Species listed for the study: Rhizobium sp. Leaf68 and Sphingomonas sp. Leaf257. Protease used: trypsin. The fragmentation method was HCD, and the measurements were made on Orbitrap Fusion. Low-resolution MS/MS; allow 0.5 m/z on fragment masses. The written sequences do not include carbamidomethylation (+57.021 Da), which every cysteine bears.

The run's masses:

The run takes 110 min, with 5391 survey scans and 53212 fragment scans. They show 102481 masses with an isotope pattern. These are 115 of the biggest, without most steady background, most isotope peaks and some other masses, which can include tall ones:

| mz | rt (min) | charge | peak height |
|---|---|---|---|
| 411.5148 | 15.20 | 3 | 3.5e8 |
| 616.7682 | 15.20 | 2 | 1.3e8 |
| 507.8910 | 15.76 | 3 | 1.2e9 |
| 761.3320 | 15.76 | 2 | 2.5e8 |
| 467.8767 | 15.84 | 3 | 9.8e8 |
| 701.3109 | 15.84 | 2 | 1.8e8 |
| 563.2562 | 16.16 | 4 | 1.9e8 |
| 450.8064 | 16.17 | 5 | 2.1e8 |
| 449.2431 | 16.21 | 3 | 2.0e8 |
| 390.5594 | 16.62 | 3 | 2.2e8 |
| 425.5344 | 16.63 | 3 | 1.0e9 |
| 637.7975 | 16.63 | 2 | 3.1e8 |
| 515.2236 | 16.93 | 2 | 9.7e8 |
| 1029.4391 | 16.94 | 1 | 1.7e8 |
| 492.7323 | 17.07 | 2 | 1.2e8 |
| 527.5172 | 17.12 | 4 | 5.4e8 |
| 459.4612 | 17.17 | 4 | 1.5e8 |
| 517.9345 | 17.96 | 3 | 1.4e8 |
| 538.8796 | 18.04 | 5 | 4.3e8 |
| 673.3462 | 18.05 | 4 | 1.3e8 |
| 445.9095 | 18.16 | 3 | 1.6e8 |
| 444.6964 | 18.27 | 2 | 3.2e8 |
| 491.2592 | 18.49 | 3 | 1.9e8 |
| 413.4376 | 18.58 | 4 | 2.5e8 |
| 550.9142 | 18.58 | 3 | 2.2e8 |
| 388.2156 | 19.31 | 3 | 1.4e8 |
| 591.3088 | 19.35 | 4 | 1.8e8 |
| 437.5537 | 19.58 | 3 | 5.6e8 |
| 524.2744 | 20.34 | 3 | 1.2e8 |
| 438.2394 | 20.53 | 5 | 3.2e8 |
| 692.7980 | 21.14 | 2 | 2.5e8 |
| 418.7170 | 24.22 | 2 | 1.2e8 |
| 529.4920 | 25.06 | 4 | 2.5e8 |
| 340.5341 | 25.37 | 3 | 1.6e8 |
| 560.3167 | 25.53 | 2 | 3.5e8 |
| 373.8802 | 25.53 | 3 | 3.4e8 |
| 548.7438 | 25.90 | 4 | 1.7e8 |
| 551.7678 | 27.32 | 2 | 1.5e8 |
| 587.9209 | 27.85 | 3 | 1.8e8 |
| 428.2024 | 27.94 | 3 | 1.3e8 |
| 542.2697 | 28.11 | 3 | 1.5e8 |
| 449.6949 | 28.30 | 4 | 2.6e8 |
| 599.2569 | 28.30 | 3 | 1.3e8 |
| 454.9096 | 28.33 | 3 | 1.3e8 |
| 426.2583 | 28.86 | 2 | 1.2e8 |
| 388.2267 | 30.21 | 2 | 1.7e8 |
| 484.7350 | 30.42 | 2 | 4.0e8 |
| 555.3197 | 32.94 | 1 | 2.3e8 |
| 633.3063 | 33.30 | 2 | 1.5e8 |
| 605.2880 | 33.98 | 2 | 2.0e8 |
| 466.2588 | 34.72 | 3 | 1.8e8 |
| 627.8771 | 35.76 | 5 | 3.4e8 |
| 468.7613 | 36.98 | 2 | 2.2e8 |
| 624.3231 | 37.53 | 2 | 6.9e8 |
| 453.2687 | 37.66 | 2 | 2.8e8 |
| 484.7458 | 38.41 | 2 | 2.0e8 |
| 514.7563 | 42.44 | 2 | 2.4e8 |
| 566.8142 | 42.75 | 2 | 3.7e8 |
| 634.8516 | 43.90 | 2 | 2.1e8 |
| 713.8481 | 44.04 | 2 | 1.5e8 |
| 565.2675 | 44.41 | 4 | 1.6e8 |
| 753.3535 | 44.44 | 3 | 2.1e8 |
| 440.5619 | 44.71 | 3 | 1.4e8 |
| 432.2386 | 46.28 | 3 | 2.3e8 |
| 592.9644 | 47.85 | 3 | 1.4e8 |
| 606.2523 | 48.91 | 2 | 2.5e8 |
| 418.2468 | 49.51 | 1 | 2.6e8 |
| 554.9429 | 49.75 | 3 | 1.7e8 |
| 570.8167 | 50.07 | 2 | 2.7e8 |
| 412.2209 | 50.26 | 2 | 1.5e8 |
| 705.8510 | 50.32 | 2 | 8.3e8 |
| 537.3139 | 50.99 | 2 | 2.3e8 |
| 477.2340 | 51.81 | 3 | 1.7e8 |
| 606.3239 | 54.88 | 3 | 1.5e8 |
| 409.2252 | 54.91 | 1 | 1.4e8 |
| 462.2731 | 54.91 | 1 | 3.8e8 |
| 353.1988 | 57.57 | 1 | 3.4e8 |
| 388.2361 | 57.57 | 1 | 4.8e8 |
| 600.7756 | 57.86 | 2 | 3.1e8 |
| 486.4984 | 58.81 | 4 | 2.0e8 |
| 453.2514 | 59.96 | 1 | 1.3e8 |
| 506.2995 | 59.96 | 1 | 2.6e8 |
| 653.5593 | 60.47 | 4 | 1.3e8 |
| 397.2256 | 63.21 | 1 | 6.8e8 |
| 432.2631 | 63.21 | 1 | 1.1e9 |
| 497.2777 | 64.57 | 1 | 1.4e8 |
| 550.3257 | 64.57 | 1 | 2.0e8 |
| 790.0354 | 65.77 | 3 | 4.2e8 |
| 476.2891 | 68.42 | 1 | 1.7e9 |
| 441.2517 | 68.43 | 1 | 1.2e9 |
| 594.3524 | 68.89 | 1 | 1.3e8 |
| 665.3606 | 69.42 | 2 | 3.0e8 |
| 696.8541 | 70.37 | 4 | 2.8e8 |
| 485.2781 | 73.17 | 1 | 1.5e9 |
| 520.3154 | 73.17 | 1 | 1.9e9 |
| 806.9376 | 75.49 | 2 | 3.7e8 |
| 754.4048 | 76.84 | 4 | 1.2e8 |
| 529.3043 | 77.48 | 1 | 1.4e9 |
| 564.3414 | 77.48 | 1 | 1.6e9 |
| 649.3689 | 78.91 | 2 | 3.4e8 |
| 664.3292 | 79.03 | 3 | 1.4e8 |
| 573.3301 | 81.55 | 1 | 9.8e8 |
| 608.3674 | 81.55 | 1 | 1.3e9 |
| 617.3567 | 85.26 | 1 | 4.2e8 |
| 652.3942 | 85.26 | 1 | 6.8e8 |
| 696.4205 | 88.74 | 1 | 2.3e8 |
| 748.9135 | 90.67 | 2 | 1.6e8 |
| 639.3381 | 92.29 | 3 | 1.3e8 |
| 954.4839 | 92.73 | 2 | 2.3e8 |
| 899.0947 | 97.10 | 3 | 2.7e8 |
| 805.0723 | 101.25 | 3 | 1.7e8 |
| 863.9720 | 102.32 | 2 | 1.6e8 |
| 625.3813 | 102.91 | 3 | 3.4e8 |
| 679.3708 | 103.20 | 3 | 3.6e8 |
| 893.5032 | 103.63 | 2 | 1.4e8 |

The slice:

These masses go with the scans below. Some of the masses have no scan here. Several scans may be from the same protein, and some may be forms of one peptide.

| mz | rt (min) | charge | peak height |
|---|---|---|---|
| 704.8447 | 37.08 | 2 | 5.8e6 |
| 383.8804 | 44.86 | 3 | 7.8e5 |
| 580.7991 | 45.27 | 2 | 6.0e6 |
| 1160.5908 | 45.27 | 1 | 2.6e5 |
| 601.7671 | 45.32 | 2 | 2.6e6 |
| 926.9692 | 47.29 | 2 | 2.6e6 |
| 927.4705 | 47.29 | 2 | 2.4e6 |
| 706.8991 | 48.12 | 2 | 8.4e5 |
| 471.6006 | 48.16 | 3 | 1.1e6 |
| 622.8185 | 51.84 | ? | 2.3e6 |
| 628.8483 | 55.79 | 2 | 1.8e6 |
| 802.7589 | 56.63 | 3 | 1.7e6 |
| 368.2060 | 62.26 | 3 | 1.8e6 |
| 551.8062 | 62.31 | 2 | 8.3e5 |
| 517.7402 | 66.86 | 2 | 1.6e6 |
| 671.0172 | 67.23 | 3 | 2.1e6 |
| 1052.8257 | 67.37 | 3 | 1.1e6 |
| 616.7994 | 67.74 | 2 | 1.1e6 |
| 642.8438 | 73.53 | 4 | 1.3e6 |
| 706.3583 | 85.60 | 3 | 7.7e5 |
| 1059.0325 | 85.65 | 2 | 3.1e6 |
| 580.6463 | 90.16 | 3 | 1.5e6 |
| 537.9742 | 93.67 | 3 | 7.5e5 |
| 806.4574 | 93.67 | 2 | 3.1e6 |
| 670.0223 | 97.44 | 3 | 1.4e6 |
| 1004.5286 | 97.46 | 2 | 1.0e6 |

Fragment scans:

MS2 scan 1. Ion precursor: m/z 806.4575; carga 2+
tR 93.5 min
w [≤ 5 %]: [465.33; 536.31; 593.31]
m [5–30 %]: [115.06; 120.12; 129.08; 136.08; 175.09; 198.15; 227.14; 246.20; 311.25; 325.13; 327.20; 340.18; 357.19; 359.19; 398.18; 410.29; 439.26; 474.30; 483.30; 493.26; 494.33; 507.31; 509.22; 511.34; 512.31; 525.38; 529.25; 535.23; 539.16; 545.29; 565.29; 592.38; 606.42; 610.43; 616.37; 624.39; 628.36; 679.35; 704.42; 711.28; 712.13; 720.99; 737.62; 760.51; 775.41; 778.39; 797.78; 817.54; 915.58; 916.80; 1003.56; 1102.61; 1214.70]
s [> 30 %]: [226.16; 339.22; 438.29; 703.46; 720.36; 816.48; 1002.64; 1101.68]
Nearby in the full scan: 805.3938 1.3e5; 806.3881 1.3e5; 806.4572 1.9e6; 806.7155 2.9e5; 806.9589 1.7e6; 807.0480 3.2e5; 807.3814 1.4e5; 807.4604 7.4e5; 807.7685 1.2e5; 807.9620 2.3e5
First choice: ATPQIVSVLSAADIAR (prob. 0.99)
Interpreted peaks: 175.09 -> y1 +R; 246.20 -> y2 +A; 359.19 -> y3 +I; 474.30 -> y4 +D; 545.29 -> y5 +A; 616.37 -> y6 +A; 703.46 -> y7 +S; 816.48 -> y8 +L; 915.58 -> y9 +V; 1002.64 -> y10 +S; 1101.68 -> y11 +V; 1214.70 -> y12 +I; 720.36 -> y14 2+ +PQ; 398.18 -> b4; 511.34 -> b5 +I; 610.43 -> b6 +V; 493.26 -> b5-H2O; 592.38 -> b6-H2O; 679.35 -> b7-H2O; 778.39 -> b8-H2O; 483.30 -> a5; 797.78 -> p-H2O 2+; 512.31 -> b5 iso1; 704.42 -> y7 iso1; 817.54 -> y8 iso1; 1003.56 -> y10 iso1; 1102.61 -> y11 iso1

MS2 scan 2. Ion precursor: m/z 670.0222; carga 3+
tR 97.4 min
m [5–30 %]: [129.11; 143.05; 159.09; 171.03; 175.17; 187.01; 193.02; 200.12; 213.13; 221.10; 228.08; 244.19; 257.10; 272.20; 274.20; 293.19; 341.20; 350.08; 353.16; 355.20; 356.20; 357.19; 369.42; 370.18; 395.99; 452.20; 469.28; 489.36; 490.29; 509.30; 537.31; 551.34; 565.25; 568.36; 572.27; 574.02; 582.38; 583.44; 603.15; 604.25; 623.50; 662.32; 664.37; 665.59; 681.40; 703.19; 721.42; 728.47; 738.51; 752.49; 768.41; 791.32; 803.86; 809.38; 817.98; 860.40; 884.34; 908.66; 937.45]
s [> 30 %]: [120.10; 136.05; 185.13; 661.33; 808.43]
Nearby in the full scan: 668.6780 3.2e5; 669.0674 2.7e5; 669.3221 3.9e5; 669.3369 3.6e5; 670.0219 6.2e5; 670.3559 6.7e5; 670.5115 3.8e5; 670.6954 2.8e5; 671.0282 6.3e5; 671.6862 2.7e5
First choice: IVANALVGLGYEFGDNTVR (prob. 0.99)
Interpreted peaks: 175.17 -> y1 +R; 274.20 -> y2 +V; 489.36 -> y4 +NT; 604.25 -> y5 +D; 661.33 -> y6 +G; 808.43 -> y7 +F; 937.45 -> y8 +E; 213.13 -> b2 +IV; 469.28 -> b5 +ANA; 582.38 -> b6 +L; 681.40 -> b7 +V; 738.51 -> b8 +G; 703.19 -> b14 2+; 721.42 -> b8-NH3; 185.13 -> a2; 908.66 -> b10 or b18-H2O 2+; 120.10 -> imm. F; 136.05 -> imm. Y; 490.29 -> y4 iso1; 662.32 -> y6 iso1; 809.38 -> y7 iso1

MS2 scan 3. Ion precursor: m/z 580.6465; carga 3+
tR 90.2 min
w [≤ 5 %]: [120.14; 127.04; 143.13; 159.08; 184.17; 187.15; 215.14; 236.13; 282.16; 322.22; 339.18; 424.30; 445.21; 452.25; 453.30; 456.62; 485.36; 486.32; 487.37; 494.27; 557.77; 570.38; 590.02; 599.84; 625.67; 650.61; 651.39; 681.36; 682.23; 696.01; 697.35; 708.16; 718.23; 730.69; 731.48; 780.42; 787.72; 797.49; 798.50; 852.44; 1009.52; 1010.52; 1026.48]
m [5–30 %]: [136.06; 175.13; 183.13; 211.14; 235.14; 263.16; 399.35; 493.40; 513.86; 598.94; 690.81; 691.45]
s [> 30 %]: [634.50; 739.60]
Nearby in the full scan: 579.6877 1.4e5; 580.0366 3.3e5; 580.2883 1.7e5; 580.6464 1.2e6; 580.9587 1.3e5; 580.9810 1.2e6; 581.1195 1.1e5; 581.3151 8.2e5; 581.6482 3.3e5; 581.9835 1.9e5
First choice: YVPLAGIGGDFFATRR (prob. 0.50); alternatively YVPLAGLGGDFFATRR (prob. 0.50)
Interpreted peaks, assuming the first: 175.13 -> y1 +R; 797.49 -> y6; 399.35 -> y6 2+; 513.86 -> y9 2+ +GGD; 570.38 -> y10 2+ +I; 598.94 -> y11 2+ +G; 634.50 -> y12 2+ +A; 690.81 -> y13 2+ +L; 739.60 -> y14 2+ +P; 493.40 -> y14 3+; 263.16 -> b2 +YV; 1009.52 -> y9-NH3; 235.14 -> a2; 120.14 -> imm. F; 136.06 -> imm. Y; 798.50 -> y6 iso1; 1010.52 -> y9-NH3 iso1

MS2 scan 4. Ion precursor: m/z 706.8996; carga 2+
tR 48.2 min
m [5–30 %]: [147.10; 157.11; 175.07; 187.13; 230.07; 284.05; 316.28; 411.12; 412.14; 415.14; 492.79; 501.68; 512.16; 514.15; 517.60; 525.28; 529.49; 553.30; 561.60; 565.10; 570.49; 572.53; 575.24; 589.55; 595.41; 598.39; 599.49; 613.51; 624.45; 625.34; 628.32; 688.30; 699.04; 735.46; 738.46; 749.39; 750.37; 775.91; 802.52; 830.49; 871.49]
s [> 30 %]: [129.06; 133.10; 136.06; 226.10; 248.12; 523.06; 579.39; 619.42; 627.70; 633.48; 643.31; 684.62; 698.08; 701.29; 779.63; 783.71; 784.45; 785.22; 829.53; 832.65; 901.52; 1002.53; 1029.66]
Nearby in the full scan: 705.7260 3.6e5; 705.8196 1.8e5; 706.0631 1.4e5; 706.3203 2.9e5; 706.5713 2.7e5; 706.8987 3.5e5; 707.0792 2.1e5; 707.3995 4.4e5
First choice: RLVAIANYTYTK (prob. 0.99)
Interpreted peaks: 147.10 -> y1 +K; 248.12 -> y2 +T; 411.12 -> y3 +Y; 512.16 -> y4 +T; 523.06 -> y9 2+; 572.53 -> y10 2+ +V; 553.30 -> b5; 624.45 -> b6 +A; 738.46 -> b7 +N; 901.52 -> b8 +Y; 1002.53 -> b9 +T; 230.07 -> y2-H2O; 129.06 -> a1; 525.28 -> a5; 698.08 -> p-H2O 2+; 136.06 -> imm. Y

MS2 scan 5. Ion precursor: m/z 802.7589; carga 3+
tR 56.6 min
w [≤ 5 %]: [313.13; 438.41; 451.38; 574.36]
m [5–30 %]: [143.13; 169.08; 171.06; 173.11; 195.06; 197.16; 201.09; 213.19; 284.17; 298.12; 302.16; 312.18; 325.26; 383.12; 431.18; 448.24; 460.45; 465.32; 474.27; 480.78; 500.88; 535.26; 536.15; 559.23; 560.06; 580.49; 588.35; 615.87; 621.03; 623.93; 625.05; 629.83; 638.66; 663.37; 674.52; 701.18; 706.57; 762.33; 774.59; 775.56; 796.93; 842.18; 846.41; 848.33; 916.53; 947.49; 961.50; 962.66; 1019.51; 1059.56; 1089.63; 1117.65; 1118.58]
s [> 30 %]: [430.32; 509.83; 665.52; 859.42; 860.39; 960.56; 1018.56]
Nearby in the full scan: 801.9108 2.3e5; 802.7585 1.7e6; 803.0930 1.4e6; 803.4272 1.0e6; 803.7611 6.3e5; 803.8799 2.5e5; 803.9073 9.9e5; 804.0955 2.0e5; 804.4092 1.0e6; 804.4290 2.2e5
First choice: AVAGVRYETAVETVTPVQSATTR (prob. 0.99)
Interpreted peaks: 448.24 -> y4; 535.26 -> y5 +S; 663.37 -> y6 +Q; 762.33 -> y7 +V; 859.42 -> y8 +P; 430.32 -> y8 2+; 960.56 -> y9 +T; 480.78 -> y9 2+; 1059.56 -> y10 +V; 171.06 -> b2 +AV; 846.41 -> b8; 947.49 -> b9 +T; 474.27 -> b9 2+; 1018.56 -> b10 +A; 509.83 -> b10 2+; 1117.65 -> b11 +V; 559.23 -> b11 2+; 623.93 -> b12 2+ +E; 674.52 -> b13 2+ +T; 774.59 -> b15 2+ +VT; 665.52 -> b13-H2O 2+; 143.13 -> a2; 796.93 -> p-H2O 3+; 536.15 -> y5 iso1; 860.39 -> y8 iso1; 961.50 -> y9 iso1; 1019.51 -> b10 iso1

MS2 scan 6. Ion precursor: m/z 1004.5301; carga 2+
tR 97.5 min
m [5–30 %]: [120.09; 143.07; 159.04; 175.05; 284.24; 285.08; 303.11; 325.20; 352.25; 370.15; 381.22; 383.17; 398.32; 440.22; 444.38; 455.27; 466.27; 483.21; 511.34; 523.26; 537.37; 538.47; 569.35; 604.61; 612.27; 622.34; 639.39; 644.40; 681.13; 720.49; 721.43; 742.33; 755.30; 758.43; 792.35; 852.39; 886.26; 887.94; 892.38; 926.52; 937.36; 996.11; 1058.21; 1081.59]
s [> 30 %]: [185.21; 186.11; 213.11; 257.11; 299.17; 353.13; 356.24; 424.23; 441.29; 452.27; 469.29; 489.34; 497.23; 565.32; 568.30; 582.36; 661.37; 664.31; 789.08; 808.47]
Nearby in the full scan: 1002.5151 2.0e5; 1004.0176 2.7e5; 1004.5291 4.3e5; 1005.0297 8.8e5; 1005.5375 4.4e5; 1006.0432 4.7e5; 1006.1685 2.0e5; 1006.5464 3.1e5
Same neutral mass as scan 2, at another charge and at about the same time. Recurring here: scan 2's b2, b5, b6, y1, y4, y6, y7 and y8.
First choice: IVANALVGLGYEFGDNTVR (prob. 0.99)
Interpreted peaks: 175.05 -> y1 +R; 489.34 -> y4 +NTV; 661.37 -> y6 +GD; 808.47 -> y7 +F; 937.36 -> y8 +E; 664.31 -> y12 2+; 213.11 -> b2 +IV; 284.24 -> b3 +A; 398.32 -> b4 +N; 469.29 -> b5 +A; 582.36 -> b6 +L; 381.22 -> b4-NH3; 452.27 -> b5-NH3; 565.32 -> b6-NH3; 720.49 -> b8-H2O; 721.43 -> b8-NH3; 185.21 -> a2; 441.29 -> a5; 120.09 -> imm. F

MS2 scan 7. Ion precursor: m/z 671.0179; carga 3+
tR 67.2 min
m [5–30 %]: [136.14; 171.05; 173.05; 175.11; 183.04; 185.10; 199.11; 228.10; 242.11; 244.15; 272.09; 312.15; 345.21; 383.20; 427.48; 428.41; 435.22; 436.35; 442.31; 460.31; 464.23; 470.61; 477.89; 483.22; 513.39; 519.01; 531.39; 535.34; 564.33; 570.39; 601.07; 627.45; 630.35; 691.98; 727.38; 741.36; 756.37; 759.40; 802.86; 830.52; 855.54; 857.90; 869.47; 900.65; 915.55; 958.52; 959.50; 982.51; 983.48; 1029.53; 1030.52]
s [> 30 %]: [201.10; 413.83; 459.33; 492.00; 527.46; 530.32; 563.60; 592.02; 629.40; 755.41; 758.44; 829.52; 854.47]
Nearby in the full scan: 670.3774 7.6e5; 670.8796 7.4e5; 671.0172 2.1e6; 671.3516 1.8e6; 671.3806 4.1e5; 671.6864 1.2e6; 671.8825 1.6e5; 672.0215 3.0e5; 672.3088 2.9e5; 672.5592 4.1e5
First choice: LNVHAGYVQAEAEVANGLR (prob. 0.99)
Interpreted peaks: 175.11 -> y1 +R; 345.21 -> y3 +GL; 459.33 -> y4 +N; 530.32 -> y5 +A; 629.40 -> y6 +V; 758.44 -> y7 +E; 829.52 -> y8 +A; 958.52 -> y9 +E; 1029.53 -> y10 +A; 228.10 -> b2 +LN; 464.23 -> b4 +VH; 535.34 -> b5 +A; 755.41 -> b7 +GY; 854.47 -> b8 +V; 982.51 -> b9 +Q; 492.00 -> b9 2+; 527.46 -> b10 2+ +A; 592.02 -> b11 2+ +E; 627.45 -> b12 2+ +A; 691.98 -> b13 2+ +E; 564.33 -> a6; 727.38 -> a7; 741.36 -> b14 2+ or y7-NH3; 136.14 -> imm. Y; 460.31 -> y4 iso1; 531.39 -> y5 iso1; 630.35 -> y6 iso1; 756.37 -> b7 iso1; 759.40 -> y7 iso1; 830.52 -> y8 iso1; 855.54 -> b8 iso1; 959.50 -> y9 iso1; 983.48 -> b9 iso1; 1030.52 -> y10 iso1

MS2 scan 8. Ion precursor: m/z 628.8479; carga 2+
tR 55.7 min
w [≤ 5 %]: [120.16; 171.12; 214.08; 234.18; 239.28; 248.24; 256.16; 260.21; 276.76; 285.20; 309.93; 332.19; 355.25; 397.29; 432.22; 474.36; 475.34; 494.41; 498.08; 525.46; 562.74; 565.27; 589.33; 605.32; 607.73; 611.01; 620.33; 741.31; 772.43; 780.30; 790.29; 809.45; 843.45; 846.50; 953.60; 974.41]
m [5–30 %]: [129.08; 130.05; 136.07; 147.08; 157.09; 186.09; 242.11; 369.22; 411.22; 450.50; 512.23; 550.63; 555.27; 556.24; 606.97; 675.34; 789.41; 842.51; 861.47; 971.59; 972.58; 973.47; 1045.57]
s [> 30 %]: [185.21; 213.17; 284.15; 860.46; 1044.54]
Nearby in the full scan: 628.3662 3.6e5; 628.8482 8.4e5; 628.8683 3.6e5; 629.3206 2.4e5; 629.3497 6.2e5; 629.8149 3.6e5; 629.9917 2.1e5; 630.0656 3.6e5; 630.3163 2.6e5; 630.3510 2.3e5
Against scan 4, the neutral mass is about 156.10 Da lighter. Shared peaks include scan 4's y1, y2, y3 and y4. Shifted by that mass: scan 4's b5 to 397.29 (b4 here), b9 to 846.50 (b8 here).
First choice: LVAIANYTYTK (prob. 0.99)
Interpreted peaks: 147.08 -> y1 +K; 248.24 -> y2 +T; 411.22 -> y3 +Y; 512.23 -> y4 +T; 675.34 -> y5 +Y; 789.41 -> y6 +N; 860.46 -> y7 +A; 973.47 -> y8 +I; 1044.54 -> y9 +A; 213.17 -> b2 +LV; 284.15 -> b3 +A; 397.29 -> b4 +I; 846.50 -> b8; 129.08 -> y1-H2O; 772.43 -> y6-NH3; 842.51 -> y7-H2O; 565.27 -> b6-NH3; 185.21 -> a2; 256.16 -> a3; 369.22 -> a4; 136.07 -> imm. Y; 790.29 -> y6 iso1; 861.47 -> y7 iso1; 974.41 -> y8 iso1; 1045.57 -> y9 iso1

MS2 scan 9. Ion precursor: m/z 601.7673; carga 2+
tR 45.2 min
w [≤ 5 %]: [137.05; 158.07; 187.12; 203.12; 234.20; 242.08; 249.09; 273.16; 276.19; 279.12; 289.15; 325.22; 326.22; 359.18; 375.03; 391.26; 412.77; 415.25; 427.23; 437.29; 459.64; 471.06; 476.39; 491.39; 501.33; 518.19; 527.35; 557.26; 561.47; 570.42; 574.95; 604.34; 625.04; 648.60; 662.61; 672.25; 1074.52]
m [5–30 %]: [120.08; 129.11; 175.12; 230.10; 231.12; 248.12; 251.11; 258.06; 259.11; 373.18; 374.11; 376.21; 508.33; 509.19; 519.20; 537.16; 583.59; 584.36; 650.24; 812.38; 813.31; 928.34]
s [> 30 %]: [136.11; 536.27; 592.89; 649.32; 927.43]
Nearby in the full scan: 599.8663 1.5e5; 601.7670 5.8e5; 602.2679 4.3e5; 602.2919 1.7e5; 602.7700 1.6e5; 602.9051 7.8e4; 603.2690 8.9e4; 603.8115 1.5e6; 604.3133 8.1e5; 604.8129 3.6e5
First choice: QFDYLCSNR (prob. 0.99)
Interpreted peaks: 175.12 -> y1 +R; 289.15 -> y2 +N; 376.21 -> y3 +S; 536.27 -> y4 +C; 649.32 -> y5 +L; 812.38 -> y6 +Y; 927.43 -> y7 +D; 1074.52 -> y8 +F; 276.19 -> b2 +QF; 391.26 -> b3 +D; 158.07 -> y1-NH3; 359.18 -> y3-NH3; 518.19 -> y4-H2O; 519.20 -> y4-NH3; 258.06 -> b2-H2O; 259.11 -> b2-NH3; 373.18 -> b3-H2O; 374.11 -> b3-NH3; 248.12 -> a2; 592.89 -> p-H2O 2+; 120.08 -> imm. F; 136.11 -> imm. Y; 375.03 -> b3-NH3 iso1; 813.31 -> y6 iso1; 928.34 -> y7 iso1

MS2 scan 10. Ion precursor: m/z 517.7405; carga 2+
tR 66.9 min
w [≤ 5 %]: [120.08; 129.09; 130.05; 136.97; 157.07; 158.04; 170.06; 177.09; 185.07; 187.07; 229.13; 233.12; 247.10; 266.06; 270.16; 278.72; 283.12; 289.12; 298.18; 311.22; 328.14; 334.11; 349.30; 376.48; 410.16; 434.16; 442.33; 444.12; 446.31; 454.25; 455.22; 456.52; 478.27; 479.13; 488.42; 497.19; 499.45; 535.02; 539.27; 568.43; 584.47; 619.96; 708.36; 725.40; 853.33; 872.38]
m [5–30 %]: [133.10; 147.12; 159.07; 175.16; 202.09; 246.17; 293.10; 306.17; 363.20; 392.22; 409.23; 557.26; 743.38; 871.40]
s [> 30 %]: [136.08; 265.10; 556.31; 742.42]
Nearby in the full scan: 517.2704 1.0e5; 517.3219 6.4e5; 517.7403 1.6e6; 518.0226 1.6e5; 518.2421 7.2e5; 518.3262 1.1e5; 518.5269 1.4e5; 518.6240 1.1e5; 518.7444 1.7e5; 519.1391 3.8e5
First choice: YEWFYAR (prob. 0.99)
Interpreted peaks: 175.16 -> y1 +R; 246.17 -> y2 +A; 409.23 -> y3 +Y; 556.31 -> y4 +F; 278.72 -> y4 2+; 742.42 -> y5 +W; 871.40 -> y6 +E; 293.10 -> b2 +YE; 479.13 -> b3 +W; 157.07 -> y1-H2O; 229.13 -> y2-NH3; 392.22 -> y3-NH3; 539.27 -> y4-NH3; 725.40 -> y5-NH3; 853.33 -> y6-H2O; 265.10 -> a2; 120.08 -> imm. F; 159.07 -> imm. W; 410.16 -> y3 iso1; 557.26 -> y4 iso1; 743.38 -> y5 iso1; 872.38 -> y6 iso1

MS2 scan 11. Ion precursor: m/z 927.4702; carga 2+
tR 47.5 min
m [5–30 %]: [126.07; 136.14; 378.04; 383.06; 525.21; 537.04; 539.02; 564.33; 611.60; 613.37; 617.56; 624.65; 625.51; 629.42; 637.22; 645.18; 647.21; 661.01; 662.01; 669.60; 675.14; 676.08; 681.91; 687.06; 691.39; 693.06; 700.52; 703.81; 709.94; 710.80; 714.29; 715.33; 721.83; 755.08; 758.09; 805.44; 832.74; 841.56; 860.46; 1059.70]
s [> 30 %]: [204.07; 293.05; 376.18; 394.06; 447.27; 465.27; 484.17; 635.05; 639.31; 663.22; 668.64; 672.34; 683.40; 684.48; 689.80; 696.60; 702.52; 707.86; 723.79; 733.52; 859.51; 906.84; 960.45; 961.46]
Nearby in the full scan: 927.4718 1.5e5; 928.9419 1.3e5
First choice: YETAVETVTPVQSATTR via the M+1 peak (prob. 0.99)
Interpreted peaks: 663.22 -> y6; 859.51 -> y8 +PV; 960.45 -> y9 +T; 1059.70 -> y10 +V; 293.05 -> b2 +YE; 394.06 -> b3 +T; 465.27 -> b4 +A; 564.33 -> b5 +V; 693.06 -> b6 +E; 376.18 -> b3-H2O; 675.14 -> b6-H2O; 645.18 -> y6-H2O or y12 2+; 860.46 -> y8 iso1

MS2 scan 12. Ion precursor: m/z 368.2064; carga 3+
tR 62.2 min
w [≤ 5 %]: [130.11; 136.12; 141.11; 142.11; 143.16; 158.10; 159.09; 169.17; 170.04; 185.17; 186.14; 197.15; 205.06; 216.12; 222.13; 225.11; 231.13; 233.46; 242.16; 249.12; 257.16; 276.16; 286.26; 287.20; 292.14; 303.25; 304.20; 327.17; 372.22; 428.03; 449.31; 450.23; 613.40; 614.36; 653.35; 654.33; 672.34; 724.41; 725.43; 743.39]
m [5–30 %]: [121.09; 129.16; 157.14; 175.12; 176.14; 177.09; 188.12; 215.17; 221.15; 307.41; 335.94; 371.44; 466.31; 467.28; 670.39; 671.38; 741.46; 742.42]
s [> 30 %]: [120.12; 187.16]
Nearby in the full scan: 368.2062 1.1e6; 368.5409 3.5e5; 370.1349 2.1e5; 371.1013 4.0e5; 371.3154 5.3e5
First choice: FTLAGFYKR (prob. 0.99)
Interpreted peaks: 175.12 -> y1 +R; 303.25 -> y2 +K; 466.31 -> y3 +Y; 613.40 -> y4 +F; 307.41 -> y4 2+; 670.39 -> y5 +G; 335.94 -> y5 2+; 741.46 -> y6 +A; 371.44 -> y6 2+; 157.14 -> y1-H2O; 286.26 -> y2-NH3; 449.31 -> y3-NH3; 231.13 -> b2-H2O; 221.15 -> a2; 120.12 -> imm. F; 136.12 -> imm. Y

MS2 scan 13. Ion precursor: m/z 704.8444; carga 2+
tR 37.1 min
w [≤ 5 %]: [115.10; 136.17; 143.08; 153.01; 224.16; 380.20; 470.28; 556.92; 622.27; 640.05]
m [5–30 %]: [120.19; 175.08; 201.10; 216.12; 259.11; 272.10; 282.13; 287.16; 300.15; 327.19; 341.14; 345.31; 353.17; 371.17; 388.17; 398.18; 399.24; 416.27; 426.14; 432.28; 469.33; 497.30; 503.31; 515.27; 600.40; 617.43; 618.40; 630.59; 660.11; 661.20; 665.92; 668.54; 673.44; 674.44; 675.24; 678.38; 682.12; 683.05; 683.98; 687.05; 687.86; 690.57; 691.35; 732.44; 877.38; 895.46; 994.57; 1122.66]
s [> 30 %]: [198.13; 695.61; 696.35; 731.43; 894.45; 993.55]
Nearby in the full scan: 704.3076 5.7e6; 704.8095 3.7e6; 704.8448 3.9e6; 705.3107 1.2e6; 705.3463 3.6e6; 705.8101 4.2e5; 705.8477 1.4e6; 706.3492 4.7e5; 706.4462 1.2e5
First choice: GSAAEVYNNASGLR (prob. 0.99)
Interpreted peaks: 175.08 -> y1 +R; 345.31 -> y3 +GL; 432.28 -> y4 +S; 503.31 -> y5 +A; 617.43 -> y6 +N; 731.43 -> y7 +N; 894.45 -> y8 +Y; 993.55 -> y9 +V; 1122.66 -> y10 +E; 216.12 -> b3 +GSA; 287.16 -> b4 +A; 416.27 -> b5 +E; 515.27 -> b6 +V; 678.38 -> b7 +Y; 327.19 -> y3-H2O; 600.40 -> y6-NH3; 877.38 -> y8-NH3; 198.13 -> b3-H2O; 398.18 -> b5-H2O; 497.30 -> b6-H2O; 259.11 -> a4; 388.17 -> a5; 695.61 -> p-H2O 2+; 136.17 -> imm. Y; 399.24 -> b5-H2O iso1; 618.40 -> y6 iso1; 732.44 -> y7 iso1; 895.46 -> y8 iso1; 994.57 -> y9 iso1

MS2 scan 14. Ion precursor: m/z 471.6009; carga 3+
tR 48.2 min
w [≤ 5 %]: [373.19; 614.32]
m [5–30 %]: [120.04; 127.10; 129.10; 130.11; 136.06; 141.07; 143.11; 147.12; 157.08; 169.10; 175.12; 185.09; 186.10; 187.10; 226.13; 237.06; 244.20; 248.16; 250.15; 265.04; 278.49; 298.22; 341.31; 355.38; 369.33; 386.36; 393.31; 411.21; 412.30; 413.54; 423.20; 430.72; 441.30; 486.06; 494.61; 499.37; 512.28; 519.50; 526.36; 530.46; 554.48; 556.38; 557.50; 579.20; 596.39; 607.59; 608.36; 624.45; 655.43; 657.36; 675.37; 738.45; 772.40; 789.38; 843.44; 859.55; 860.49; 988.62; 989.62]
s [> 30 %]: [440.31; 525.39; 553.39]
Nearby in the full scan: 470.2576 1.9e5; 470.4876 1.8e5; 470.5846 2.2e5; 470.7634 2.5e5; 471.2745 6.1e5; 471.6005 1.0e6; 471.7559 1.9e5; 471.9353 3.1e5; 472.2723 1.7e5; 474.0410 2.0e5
The same neutral mass as scan 4, in a different charge state and at about the same time. The peaks in common include that scan's b5, b6, b7, y1, y2, y3 and y4.
First choice: RLVAIANYTYTK (prob. 0.99)
Interpreted peaks: 147.12 -> y1 +K; 248.16 -> y2 +T; 411.21 -> y3 +Y; 512.28 -> y4 +T; 675.37 -> y5 +Y; 789.38 -> y6 +N; 860.49 -> y7 +A; 430.72 -> y7 2+; 369.33 -> b3 +RLV; 185.09 -> b3 2+; 440.31 -> b4 +A; 553.39 -> b5 +I; 624.45 -> b6 +A; 738.45 -> b7 +N; 393.31 -> y3-H2O; 657.36 -> y5-H2O; 772.40 -> y6-NH3; 386.36 -> y6-H2O 2+; 843.44 -> y7-NH3; 423.20 -> b4-NH3; 341.31 -> a3; 412.30 -> a4; 525.39 -> a5; 129.10 -> a1 or y1-H2O; 136.06 -> imm. Y; 441.30 -> b4 iso1; 554.48 -> b5 iso1

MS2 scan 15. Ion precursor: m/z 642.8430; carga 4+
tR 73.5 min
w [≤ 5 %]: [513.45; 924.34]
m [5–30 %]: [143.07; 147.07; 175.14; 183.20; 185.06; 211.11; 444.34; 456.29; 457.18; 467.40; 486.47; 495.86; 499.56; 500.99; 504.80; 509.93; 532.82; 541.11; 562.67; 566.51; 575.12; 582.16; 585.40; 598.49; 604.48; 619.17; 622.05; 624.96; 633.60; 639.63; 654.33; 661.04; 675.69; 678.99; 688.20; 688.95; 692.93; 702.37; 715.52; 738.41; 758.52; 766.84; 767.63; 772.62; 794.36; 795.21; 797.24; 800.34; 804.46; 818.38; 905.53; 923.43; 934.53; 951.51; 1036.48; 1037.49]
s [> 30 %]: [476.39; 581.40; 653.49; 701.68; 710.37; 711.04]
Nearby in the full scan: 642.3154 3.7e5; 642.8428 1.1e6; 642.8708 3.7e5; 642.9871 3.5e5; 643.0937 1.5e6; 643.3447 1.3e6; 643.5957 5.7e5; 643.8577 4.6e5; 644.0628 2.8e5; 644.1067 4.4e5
First choice: GLGDRYSSSLLNGSPLPSPEPLRR (prob. 0.99)
Interpreted peaks: 175.14 -> y1 +R; 444.34 -> y3 +LR; 951.51 -> y8; 476.39 -> y8 2+; 532.82 -> y9 2+ +L; 581.40 -> y10 2+ +P; 624.96 -> y11 2+ +S; 653.49 -> y12 2+ +G; 710.37 -> y13 2+ +N; 766.84 -> y14 2+ +L; 923.43 -> b9; 1036.48 -> b10 +L; 661.04 -> b13 2+ +LNG; 934.53 -> y8-NH3; 701.68 -> y13-H2O 2+; 818.38 -> b8-H2O; 143.07 -> a2; 800.34 -> y22 3+ or b16-H2O 2+; 924.34 -> b9 iso1; 1037.49 -> b10 iso1

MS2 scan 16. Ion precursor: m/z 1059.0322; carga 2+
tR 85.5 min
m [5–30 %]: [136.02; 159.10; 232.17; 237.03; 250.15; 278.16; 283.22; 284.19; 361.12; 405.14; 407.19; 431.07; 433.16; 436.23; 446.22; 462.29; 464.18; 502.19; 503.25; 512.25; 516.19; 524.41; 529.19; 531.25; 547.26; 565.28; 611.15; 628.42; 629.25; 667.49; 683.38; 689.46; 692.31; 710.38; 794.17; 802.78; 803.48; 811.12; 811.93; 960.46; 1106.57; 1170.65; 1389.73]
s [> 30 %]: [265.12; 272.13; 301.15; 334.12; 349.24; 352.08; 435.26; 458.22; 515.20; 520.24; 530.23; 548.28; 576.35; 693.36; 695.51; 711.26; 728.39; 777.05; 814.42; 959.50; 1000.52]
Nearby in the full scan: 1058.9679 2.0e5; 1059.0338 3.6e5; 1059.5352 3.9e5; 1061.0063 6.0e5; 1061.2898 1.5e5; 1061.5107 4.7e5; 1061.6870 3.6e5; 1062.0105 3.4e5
First choice: TYSVNYPGEFGGGVINLTTK (prob. 0.99)
Interpreted peaks: 349.24 -> y3 +TTK; 462.29 -> y4 +L; 576.35 -> y5 +N; 689.46 -> y6 +I; 959.50 -> y10; 1106.57 -> y11 +F; 1389.73 -> y14 +PGE; 695.51 -> y14 2+; 777.05 -> y15 2+ +Y; 265.12 -> b2 +TY; 352.08 -> b3 +S; 565.28 -> b5 +VN; 728.39 -> b6 +Y; 334.12 -> b3-H2O; 433.16 -> b4-H2O; 547.26 -> b5-H2O; 548.28 -> b5-NH3; 710.38 -> b6-H2O; 711.26 -> b6-NH3; 237.03 -> a2; 136.02 -> imm. Y; 960.46 -> y10 iso1

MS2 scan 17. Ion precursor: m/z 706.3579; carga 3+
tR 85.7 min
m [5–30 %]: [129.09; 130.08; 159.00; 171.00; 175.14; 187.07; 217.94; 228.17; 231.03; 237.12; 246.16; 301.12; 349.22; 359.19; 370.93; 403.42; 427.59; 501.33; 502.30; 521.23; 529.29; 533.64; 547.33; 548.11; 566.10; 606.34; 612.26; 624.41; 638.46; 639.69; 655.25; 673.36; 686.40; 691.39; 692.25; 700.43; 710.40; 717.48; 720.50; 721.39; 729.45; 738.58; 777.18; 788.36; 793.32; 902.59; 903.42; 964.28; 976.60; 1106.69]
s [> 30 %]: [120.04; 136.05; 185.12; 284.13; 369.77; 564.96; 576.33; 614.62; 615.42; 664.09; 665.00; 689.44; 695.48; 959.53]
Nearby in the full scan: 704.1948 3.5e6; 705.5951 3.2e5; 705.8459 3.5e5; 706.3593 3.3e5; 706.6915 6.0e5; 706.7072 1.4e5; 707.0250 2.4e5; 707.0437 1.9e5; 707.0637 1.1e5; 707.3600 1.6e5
Same neutral mass as scan 16, in a different charge state and at about the same time. Shared peaks include scan 16's y3, y5, y6, y10, y11, y14 2+ and y15 2+.
First choice: TYSVNYPGEFGGGVINLTTK (prob. 0.90)
Interpreted peaks: 349.22 -> y3 +TTK; 175.14 -> y3 2+; 576.33 -> y5 +NL; 689.44 -> y6 +I; 788.36 -> y7 +V; 902.59 -> y9 +GG; 959.53 -> y10 +G; 1106.69 -> y11 +F; 695.48 -> y14 2+ +PGE; 777.18 -> y15 2+ +Y; 129.09 -> y1-H2O; 130.08 -> y1-NH3; 547.33 -> b5-H2O; 710.40 -> b6-H2O; 237.12 -> a2; 120.04 -> imm. F; 136.05 -> imm. Y; 903.42 -> y9 iso1

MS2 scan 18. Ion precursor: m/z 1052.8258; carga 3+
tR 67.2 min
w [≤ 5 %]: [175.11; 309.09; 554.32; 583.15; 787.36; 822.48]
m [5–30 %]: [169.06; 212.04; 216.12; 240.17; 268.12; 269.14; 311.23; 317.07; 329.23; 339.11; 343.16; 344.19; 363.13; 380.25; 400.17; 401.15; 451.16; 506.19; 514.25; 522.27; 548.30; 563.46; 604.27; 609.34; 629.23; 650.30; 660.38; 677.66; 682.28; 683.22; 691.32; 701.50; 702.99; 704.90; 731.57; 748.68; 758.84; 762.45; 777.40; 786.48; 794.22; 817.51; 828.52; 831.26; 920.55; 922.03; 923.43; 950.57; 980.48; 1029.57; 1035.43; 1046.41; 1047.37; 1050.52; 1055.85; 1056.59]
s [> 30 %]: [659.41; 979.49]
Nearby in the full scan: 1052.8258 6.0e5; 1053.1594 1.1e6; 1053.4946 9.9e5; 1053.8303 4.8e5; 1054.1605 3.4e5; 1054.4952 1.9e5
First choice: SQINADASCVPNPAAAQGSPGLAGCASGFGPAR (prob. 0.99)
Interpreted peaks: 175.11 -> y1 +R; 343.16 -> y3 +PA; 400.17 -> y4 +G; 604.27 -> y6 +GF; 691.32 -> y7 +S; 762.45 -> y8 +A; 979.49 -> y10 +GC; 1050.52 -> y11 +A; 659.41 -> y14 2+ +PGL; 702.99 -> y15 2+ +S; 950.57 -> y21 2+; 1055.85 -> y23 2+ +PN; 216.12 -> b2 +SQ; 329.23 -> b3 +I; 514.25 -> b5 +NA; 629.23 -> b6 +D; 1046.41 -> b10; 920.55 -> b19 2+; 311.23 -> b3-H2O; 682.28 -> b7-H2O; 980.48 -> y10 iso1

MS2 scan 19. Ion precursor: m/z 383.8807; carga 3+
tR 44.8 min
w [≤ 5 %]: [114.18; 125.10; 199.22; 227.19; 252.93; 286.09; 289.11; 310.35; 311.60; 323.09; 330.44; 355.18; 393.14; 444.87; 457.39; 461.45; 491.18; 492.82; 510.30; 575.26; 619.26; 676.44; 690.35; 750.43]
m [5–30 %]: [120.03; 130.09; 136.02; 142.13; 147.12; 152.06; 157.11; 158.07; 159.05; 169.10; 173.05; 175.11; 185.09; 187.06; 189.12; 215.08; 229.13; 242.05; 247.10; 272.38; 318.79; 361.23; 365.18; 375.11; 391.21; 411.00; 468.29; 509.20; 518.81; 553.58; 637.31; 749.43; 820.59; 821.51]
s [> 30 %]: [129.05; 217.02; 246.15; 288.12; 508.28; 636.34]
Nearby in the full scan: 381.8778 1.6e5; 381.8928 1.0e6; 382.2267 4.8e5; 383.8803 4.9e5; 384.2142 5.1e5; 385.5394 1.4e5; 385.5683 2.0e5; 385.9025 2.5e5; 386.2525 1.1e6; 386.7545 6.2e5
First choice: LTDALKFDAR (prob. 0.99)
Interpreted peaks: 175.11 -> y1 +R; 246.15 -> y2 +A; 361.23 -> y3 +D; 508.28 -> y4 +F; 636.34 -> y5 +K; 318.79 -> y5 2+; 749.43 -> y6 +L; 820.59 -> y7 +A; 411.00 -> y7 2+; 468.29 -> y8 2+ +D; 518.81 -> y9 2+ +T; 215.08 -> b2 +LT; 157.11 -> y1-H2O; 229.13 -> y2-NH3; 491.18 -> y4-NH3; 187.06 -> a2; 120.03 -> imm. F; 509.20 -> y4 iso1; 637.31 -> y5 iso1; 750.43 -> y6 iso1

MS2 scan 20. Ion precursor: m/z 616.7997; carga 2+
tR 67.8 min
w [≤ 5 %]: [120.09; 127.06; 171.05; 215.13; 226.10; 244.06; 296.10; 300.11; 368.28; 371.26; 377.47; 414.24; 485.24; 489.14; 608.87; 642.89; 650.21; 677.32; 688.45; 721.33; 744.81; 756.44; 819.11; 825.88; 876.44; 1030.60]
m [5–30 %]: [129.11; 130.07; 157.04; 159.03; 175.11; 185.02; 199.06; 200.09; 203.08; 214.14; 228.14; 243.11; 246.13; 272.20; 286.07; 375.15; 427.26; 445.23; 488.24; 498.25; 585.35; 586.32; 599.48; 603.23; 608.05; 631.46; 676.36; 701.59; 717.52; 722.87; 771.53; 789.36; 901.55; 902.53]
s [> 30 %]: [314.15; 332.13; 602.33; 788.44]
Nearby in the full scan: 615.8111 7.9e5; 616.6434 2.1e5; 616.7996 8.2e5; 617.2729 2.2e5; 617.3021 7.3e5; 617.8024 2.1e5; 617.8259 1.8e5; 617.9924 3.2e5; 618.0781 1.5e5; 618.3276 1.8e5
First choice: DSELWNLEAR (prob. 0.99)
Interpreted peaks: 246.13 -> y2 +AR; 375.15 -> y3 +E; 488.24 -> y4 +L; 602.33 -> y5 +N; 788.44 -> y6 +W; 901.55 -> y7 +L; 1030.60 -> y8 +E; 203.08 -> b2 +DS; 332.13 -> b3 +E; 445.23 -> b4 +L; 157.04 -> y1-H2O; 228.14 -> y2-H2O; 585.35 -> y5-NH3; 185.02 -> b2-H2O; 314.15 -> b3-H2O; 427.26 -> b4-H2O; 175.11 -> y1 or a2; 608.05 -> p-H2O 2+; 159.03 -> imm. W; 489.14 -> y4 iso1; 603.23 -> y5 iso1; 789.36 -> y6 iso1; 902.53 -> y7 iso1

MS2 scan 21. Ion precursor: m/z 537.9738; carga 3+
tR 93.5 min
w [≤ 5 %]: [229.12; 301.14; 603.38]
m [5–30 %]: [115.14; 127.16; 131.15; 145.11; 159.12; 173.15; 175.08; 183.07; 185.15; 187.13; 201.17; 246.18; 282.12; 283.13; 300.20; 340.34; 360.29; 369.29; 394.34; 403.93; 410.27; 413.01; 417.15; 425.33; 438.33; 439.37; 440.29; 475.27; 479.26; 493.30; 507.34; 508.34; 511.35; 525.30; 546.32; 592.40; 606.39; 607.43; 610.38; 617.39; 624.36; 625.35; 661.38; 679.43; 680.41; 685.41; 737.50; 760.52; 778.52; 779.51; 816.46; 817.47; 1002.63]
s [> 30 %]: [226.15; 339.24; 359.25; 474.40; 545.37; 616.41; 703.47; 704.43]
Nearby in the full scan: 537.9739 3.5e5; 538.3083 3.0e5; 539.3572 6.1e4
Same neutral mass as scan 1, in a different charge state and at about the same time. Shared peaks include scan 1's y2, y3, y4, y5, y6, y7, y8 and y10.
First choice: ATPQIVSVLSAADIAR (prob. 0.99)
Interpreted peaks: 175.08 -> y1 +R; 246.18 -> y2 +A; 359.25 -> y3 +I; 474.40 -> y4 +D; 545.37 -> y5 +A; 616.41 -> y6 +A; 703.47 -> y7 +S; 816.46 -> y8 +L; 1002.63 -> y10 +SV; 173.15 -> b2 +AT; 511.35 -> b5 +PQI; 610.38 -> b6 +V; 685.41 -> y7-H2O; 592.40 -> b6-H2O; 679.43 -> b7-H2O; 778.52 -> b8-H2O; 525.30 -> b11-H2O 2+; 145.11 -> a2; 360.29 -> y3 iso1; 475.27 -> y4 iso1; 546.32 -> y5 iso1; 617.39 -> y6 iso1; 704.43 -> y7 iso1; 817.47 -> y8 iso1

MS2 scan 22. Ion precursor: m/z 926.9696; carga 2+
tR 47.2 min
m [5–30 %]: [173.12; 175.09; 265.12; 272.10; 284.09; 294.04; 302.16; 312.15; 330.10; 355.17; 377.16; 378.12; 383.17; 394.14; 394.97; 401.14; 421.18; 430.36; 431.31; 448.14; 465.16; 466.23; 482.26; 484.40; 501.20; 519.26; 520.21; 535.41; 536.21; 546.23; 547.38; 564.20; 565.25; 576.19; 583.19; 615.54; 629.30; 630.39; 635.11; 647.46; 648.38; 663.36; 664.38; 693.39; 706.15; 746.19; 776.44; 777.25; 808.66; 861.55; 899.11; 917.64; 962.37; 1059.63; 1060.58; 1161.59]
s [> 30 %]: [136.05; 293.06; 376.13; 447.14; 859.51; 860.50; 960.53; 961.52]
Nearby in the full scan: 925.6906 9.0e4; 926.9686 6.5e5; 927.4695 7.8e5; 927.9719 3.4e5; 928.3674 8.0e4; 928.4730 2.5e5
Relative to scan 5, the neutral mass is about 553.33 Da lighter. Shared peaks include that scan's y6, y8, y8 2+, y9 and y10. Shifted by that mass: that scan's b8 to 293.06 (b2 here), b9 to 394.14 (b3 here), b10 to 465.16 (b4 here), b11 to 564.20 (b5 here).
First choice: YETAVETVTPVQSATTR (prob. 0.99)
Interpreted peaks: 175.09 -> y1 +R; 377.16 -> y3 +TT; 663.36 -> y6 +QSA; 859.51 -> y8 +PV; 430.36 -> y8 2+; 960.53 -> y9 +T; 1059.63 -> y10 +V; 293.06 -> b2 +YE; 394.14 -> b3 +T; 465.16 -> b4 +A; 564.20 -> b5 +V; 693.39 -> b6 +E; 421.18 -> y8-H2O 2+; 376.13 -> b3-H2O; 447.14 -> b4-H2O; 546.23 -> b5-H2O; 776.44 -> b7-H2O; 265.12 -> a2; 536.21 -> a5; 394.97 -> b3 iso1; 466.23 -> b4 iso1; 664.38 -> y6 iso1; 860.50 -> y8 iso1; 961.52 -> y9 iso1; 1060.58 -> y10 iso1

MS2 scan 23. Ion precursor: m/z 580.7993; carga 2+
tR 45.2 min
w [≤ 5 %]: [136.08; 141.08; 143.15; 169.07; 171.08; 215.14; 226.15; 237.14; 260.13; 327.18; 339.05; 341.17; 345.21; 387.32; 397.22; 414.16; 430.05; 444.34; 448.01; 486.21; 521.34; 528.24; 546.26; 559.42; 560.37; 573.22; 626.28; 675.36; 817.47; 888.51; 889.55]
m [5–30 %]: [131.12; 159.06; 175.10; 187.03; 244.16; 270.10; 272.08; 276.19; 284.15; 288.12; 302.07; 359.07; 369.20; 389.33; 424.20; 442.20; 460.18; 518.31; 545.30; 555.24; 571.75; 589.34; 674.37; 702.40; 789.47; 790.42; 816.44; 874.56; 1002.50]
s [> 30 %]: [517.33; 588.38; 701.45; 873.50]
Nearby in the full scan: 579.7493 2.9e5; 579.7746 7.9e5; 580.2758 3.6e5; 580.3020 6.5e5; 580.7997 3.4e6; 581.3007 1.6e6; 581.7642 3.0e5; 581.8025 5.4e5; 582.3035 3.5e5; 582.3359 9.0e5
First choice: TGEGDIAGALTR (prob. 0.99)
Interpreted peaks: 175.10 -> y1 +R; 276.19 -> y2 +T; 389.33 -> y3 +L; 517.33 -> y5 +GA; 588.38 -> y6 +A; 701.45 -> y7 +I; 816.44 -> y8 +D; 873.50 -> y9 +G; 1002.50 -> y10 +E; 159.06 -> b2 +TG; 288.12 -> b3 +E; 345.21 -> b4 +G; 460.18 -> b5 +D; 573.22 -> b6 +I; 141.08 -> b2-H2O; 270.10 -> b3-H2O; 327.18 -> b4-H2O; 442.20 -> b5-H2O; 555.24 -> b6-H2O; 626.28 -> b7-H2O; 131.12 -> a2; 260.13 -> a3; 545.30 -> a6; 571.75 -> p-H2O 2+; 518.31 -> y5 iso1; 589.34 -> y6 iso1; 702.40 -> y7 iso1; 817.47 -> y8 iso1; 874.56 -> y9 iso1

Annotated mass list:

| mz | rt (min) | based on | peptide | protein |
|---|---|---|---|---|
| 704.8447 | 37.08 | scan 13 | GSAAEVYNNASGLR | TonB-dependent receptor (A0ABU5LPS2) |
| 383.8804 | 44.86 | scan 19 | LTDALKFDAR | TonB-dependent receptor (A0ABU5LPS2) |
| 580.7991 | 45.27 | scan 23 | TGEGDIAGALTR | TonB-dependent receptor (A0ABU5LPS2) |
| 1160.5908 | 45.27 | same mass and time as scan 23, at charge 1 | TGEGDIAGALTR | TonB-dependent receptor (A0ABU5LPS2) |
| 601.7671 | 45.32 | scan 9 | QFDYLCSNR | a variant or close relative of TonB-dependent receptor (A0ABU5LPS2) |
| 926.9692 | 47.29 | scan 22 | YETAVETVTPVQSATTR | TonB-dependent receptor (A0ABU5LPS2) |
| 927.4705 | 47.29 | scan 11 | YETAVETVTPVQSATTR via the M+1 peak | TonB-dependent receptor (A0ABU5LPS2) |
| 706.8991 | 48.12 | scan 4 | RLVAIANYTYTK | TonB-dependent receptor (A0ABU5LPS2) |
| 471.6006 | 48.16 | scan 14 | RLVAIANYTYTK | TonB-dependent receptor (A0ABU5LPS2) |
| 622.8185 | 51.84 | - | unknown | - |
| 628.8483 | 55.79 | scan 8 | LVAIANYTYTK | TonB-dependent receptor (A0ABU5LPS2) |
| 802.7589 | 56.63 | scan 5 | AVAGVRYETAVETVTPVQSATTR | TonB-dependent receptor (A0ABU5LPS2) |
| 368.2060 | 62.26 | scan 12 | FTLAGFYKR | TonB-dependent receptor (A0ABU5LPS2) |
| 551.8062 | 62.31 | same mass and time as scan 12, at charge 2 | FTLAGFYKR | TonB-dependent receptor (A0ABU5LPS2) |
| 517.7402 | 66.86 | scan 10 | YEWFYAR | TonB-dependent receptor (A0ABU5LPS2) |
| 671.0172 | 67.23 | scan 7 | LNVHAGYVQAEAEVANGLR | TonB-dependent receptor (A0ABU5LPS2) |
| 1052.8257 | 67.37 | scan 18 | SQINADASCVPNPAAAQGSPGLAGCASGFGPAR | TonB-dependent receptor (A0ABU5LPS2) |
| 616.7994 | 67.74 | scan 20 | DSELWNLEAR | TonB-dependent receptor (A0ABU5LPS2) |
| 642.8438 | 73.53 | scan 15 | GLGDRYSSSLLNGSPLPSPEPLRR | TonB-dependent receptor (A0ABU5LPS2) |
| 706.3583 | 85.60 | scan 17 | TYSVNYPGEFGGGVINLTTK | TonB-dependent receptor (A0ABU5LPS2) |
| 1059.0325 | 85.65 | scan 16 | TYSVNYPGEFGGGVINLTTK | TonB-dependent receptor (A0ABU5LPS2) |
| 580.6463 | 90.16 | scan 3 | YVPLAGIGGDFFATRR (I or L uncertain) | TonB-dependent receptor (A0ABU5LPS2) |
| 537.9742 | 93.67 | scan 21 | ATPQIVSVLSAADIAR | TonB-dependent receptor (A0ABU5LPS2) |
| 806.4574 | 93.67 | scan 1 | ATPQIVSVLSAADIAR | TonB-dependent receptor (A0ABU5LPS2) |
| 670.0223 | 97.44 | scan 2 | IVANALVGLGYEFGDNTVR | TonB-dependent receptor (A0ABU5LPS2) |
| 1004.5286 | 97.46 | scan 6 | IVANALVGLGYEFGDNTVR | TonB-dependent receptor (A0ABU5LPS2) |

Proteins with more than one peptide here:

- Scans 1, 2, 3, 4, 5, 6, 7, 8, 9, 10, 11, 12, 13, 14, 15, 16, 17, 18, 19, 20, 21, 22 and 23: 18 peptides of TonB-dependent receptor (N4G62_07860, A0ABU5LPS2, Sphingomonas sanguinis) or of its close relatives.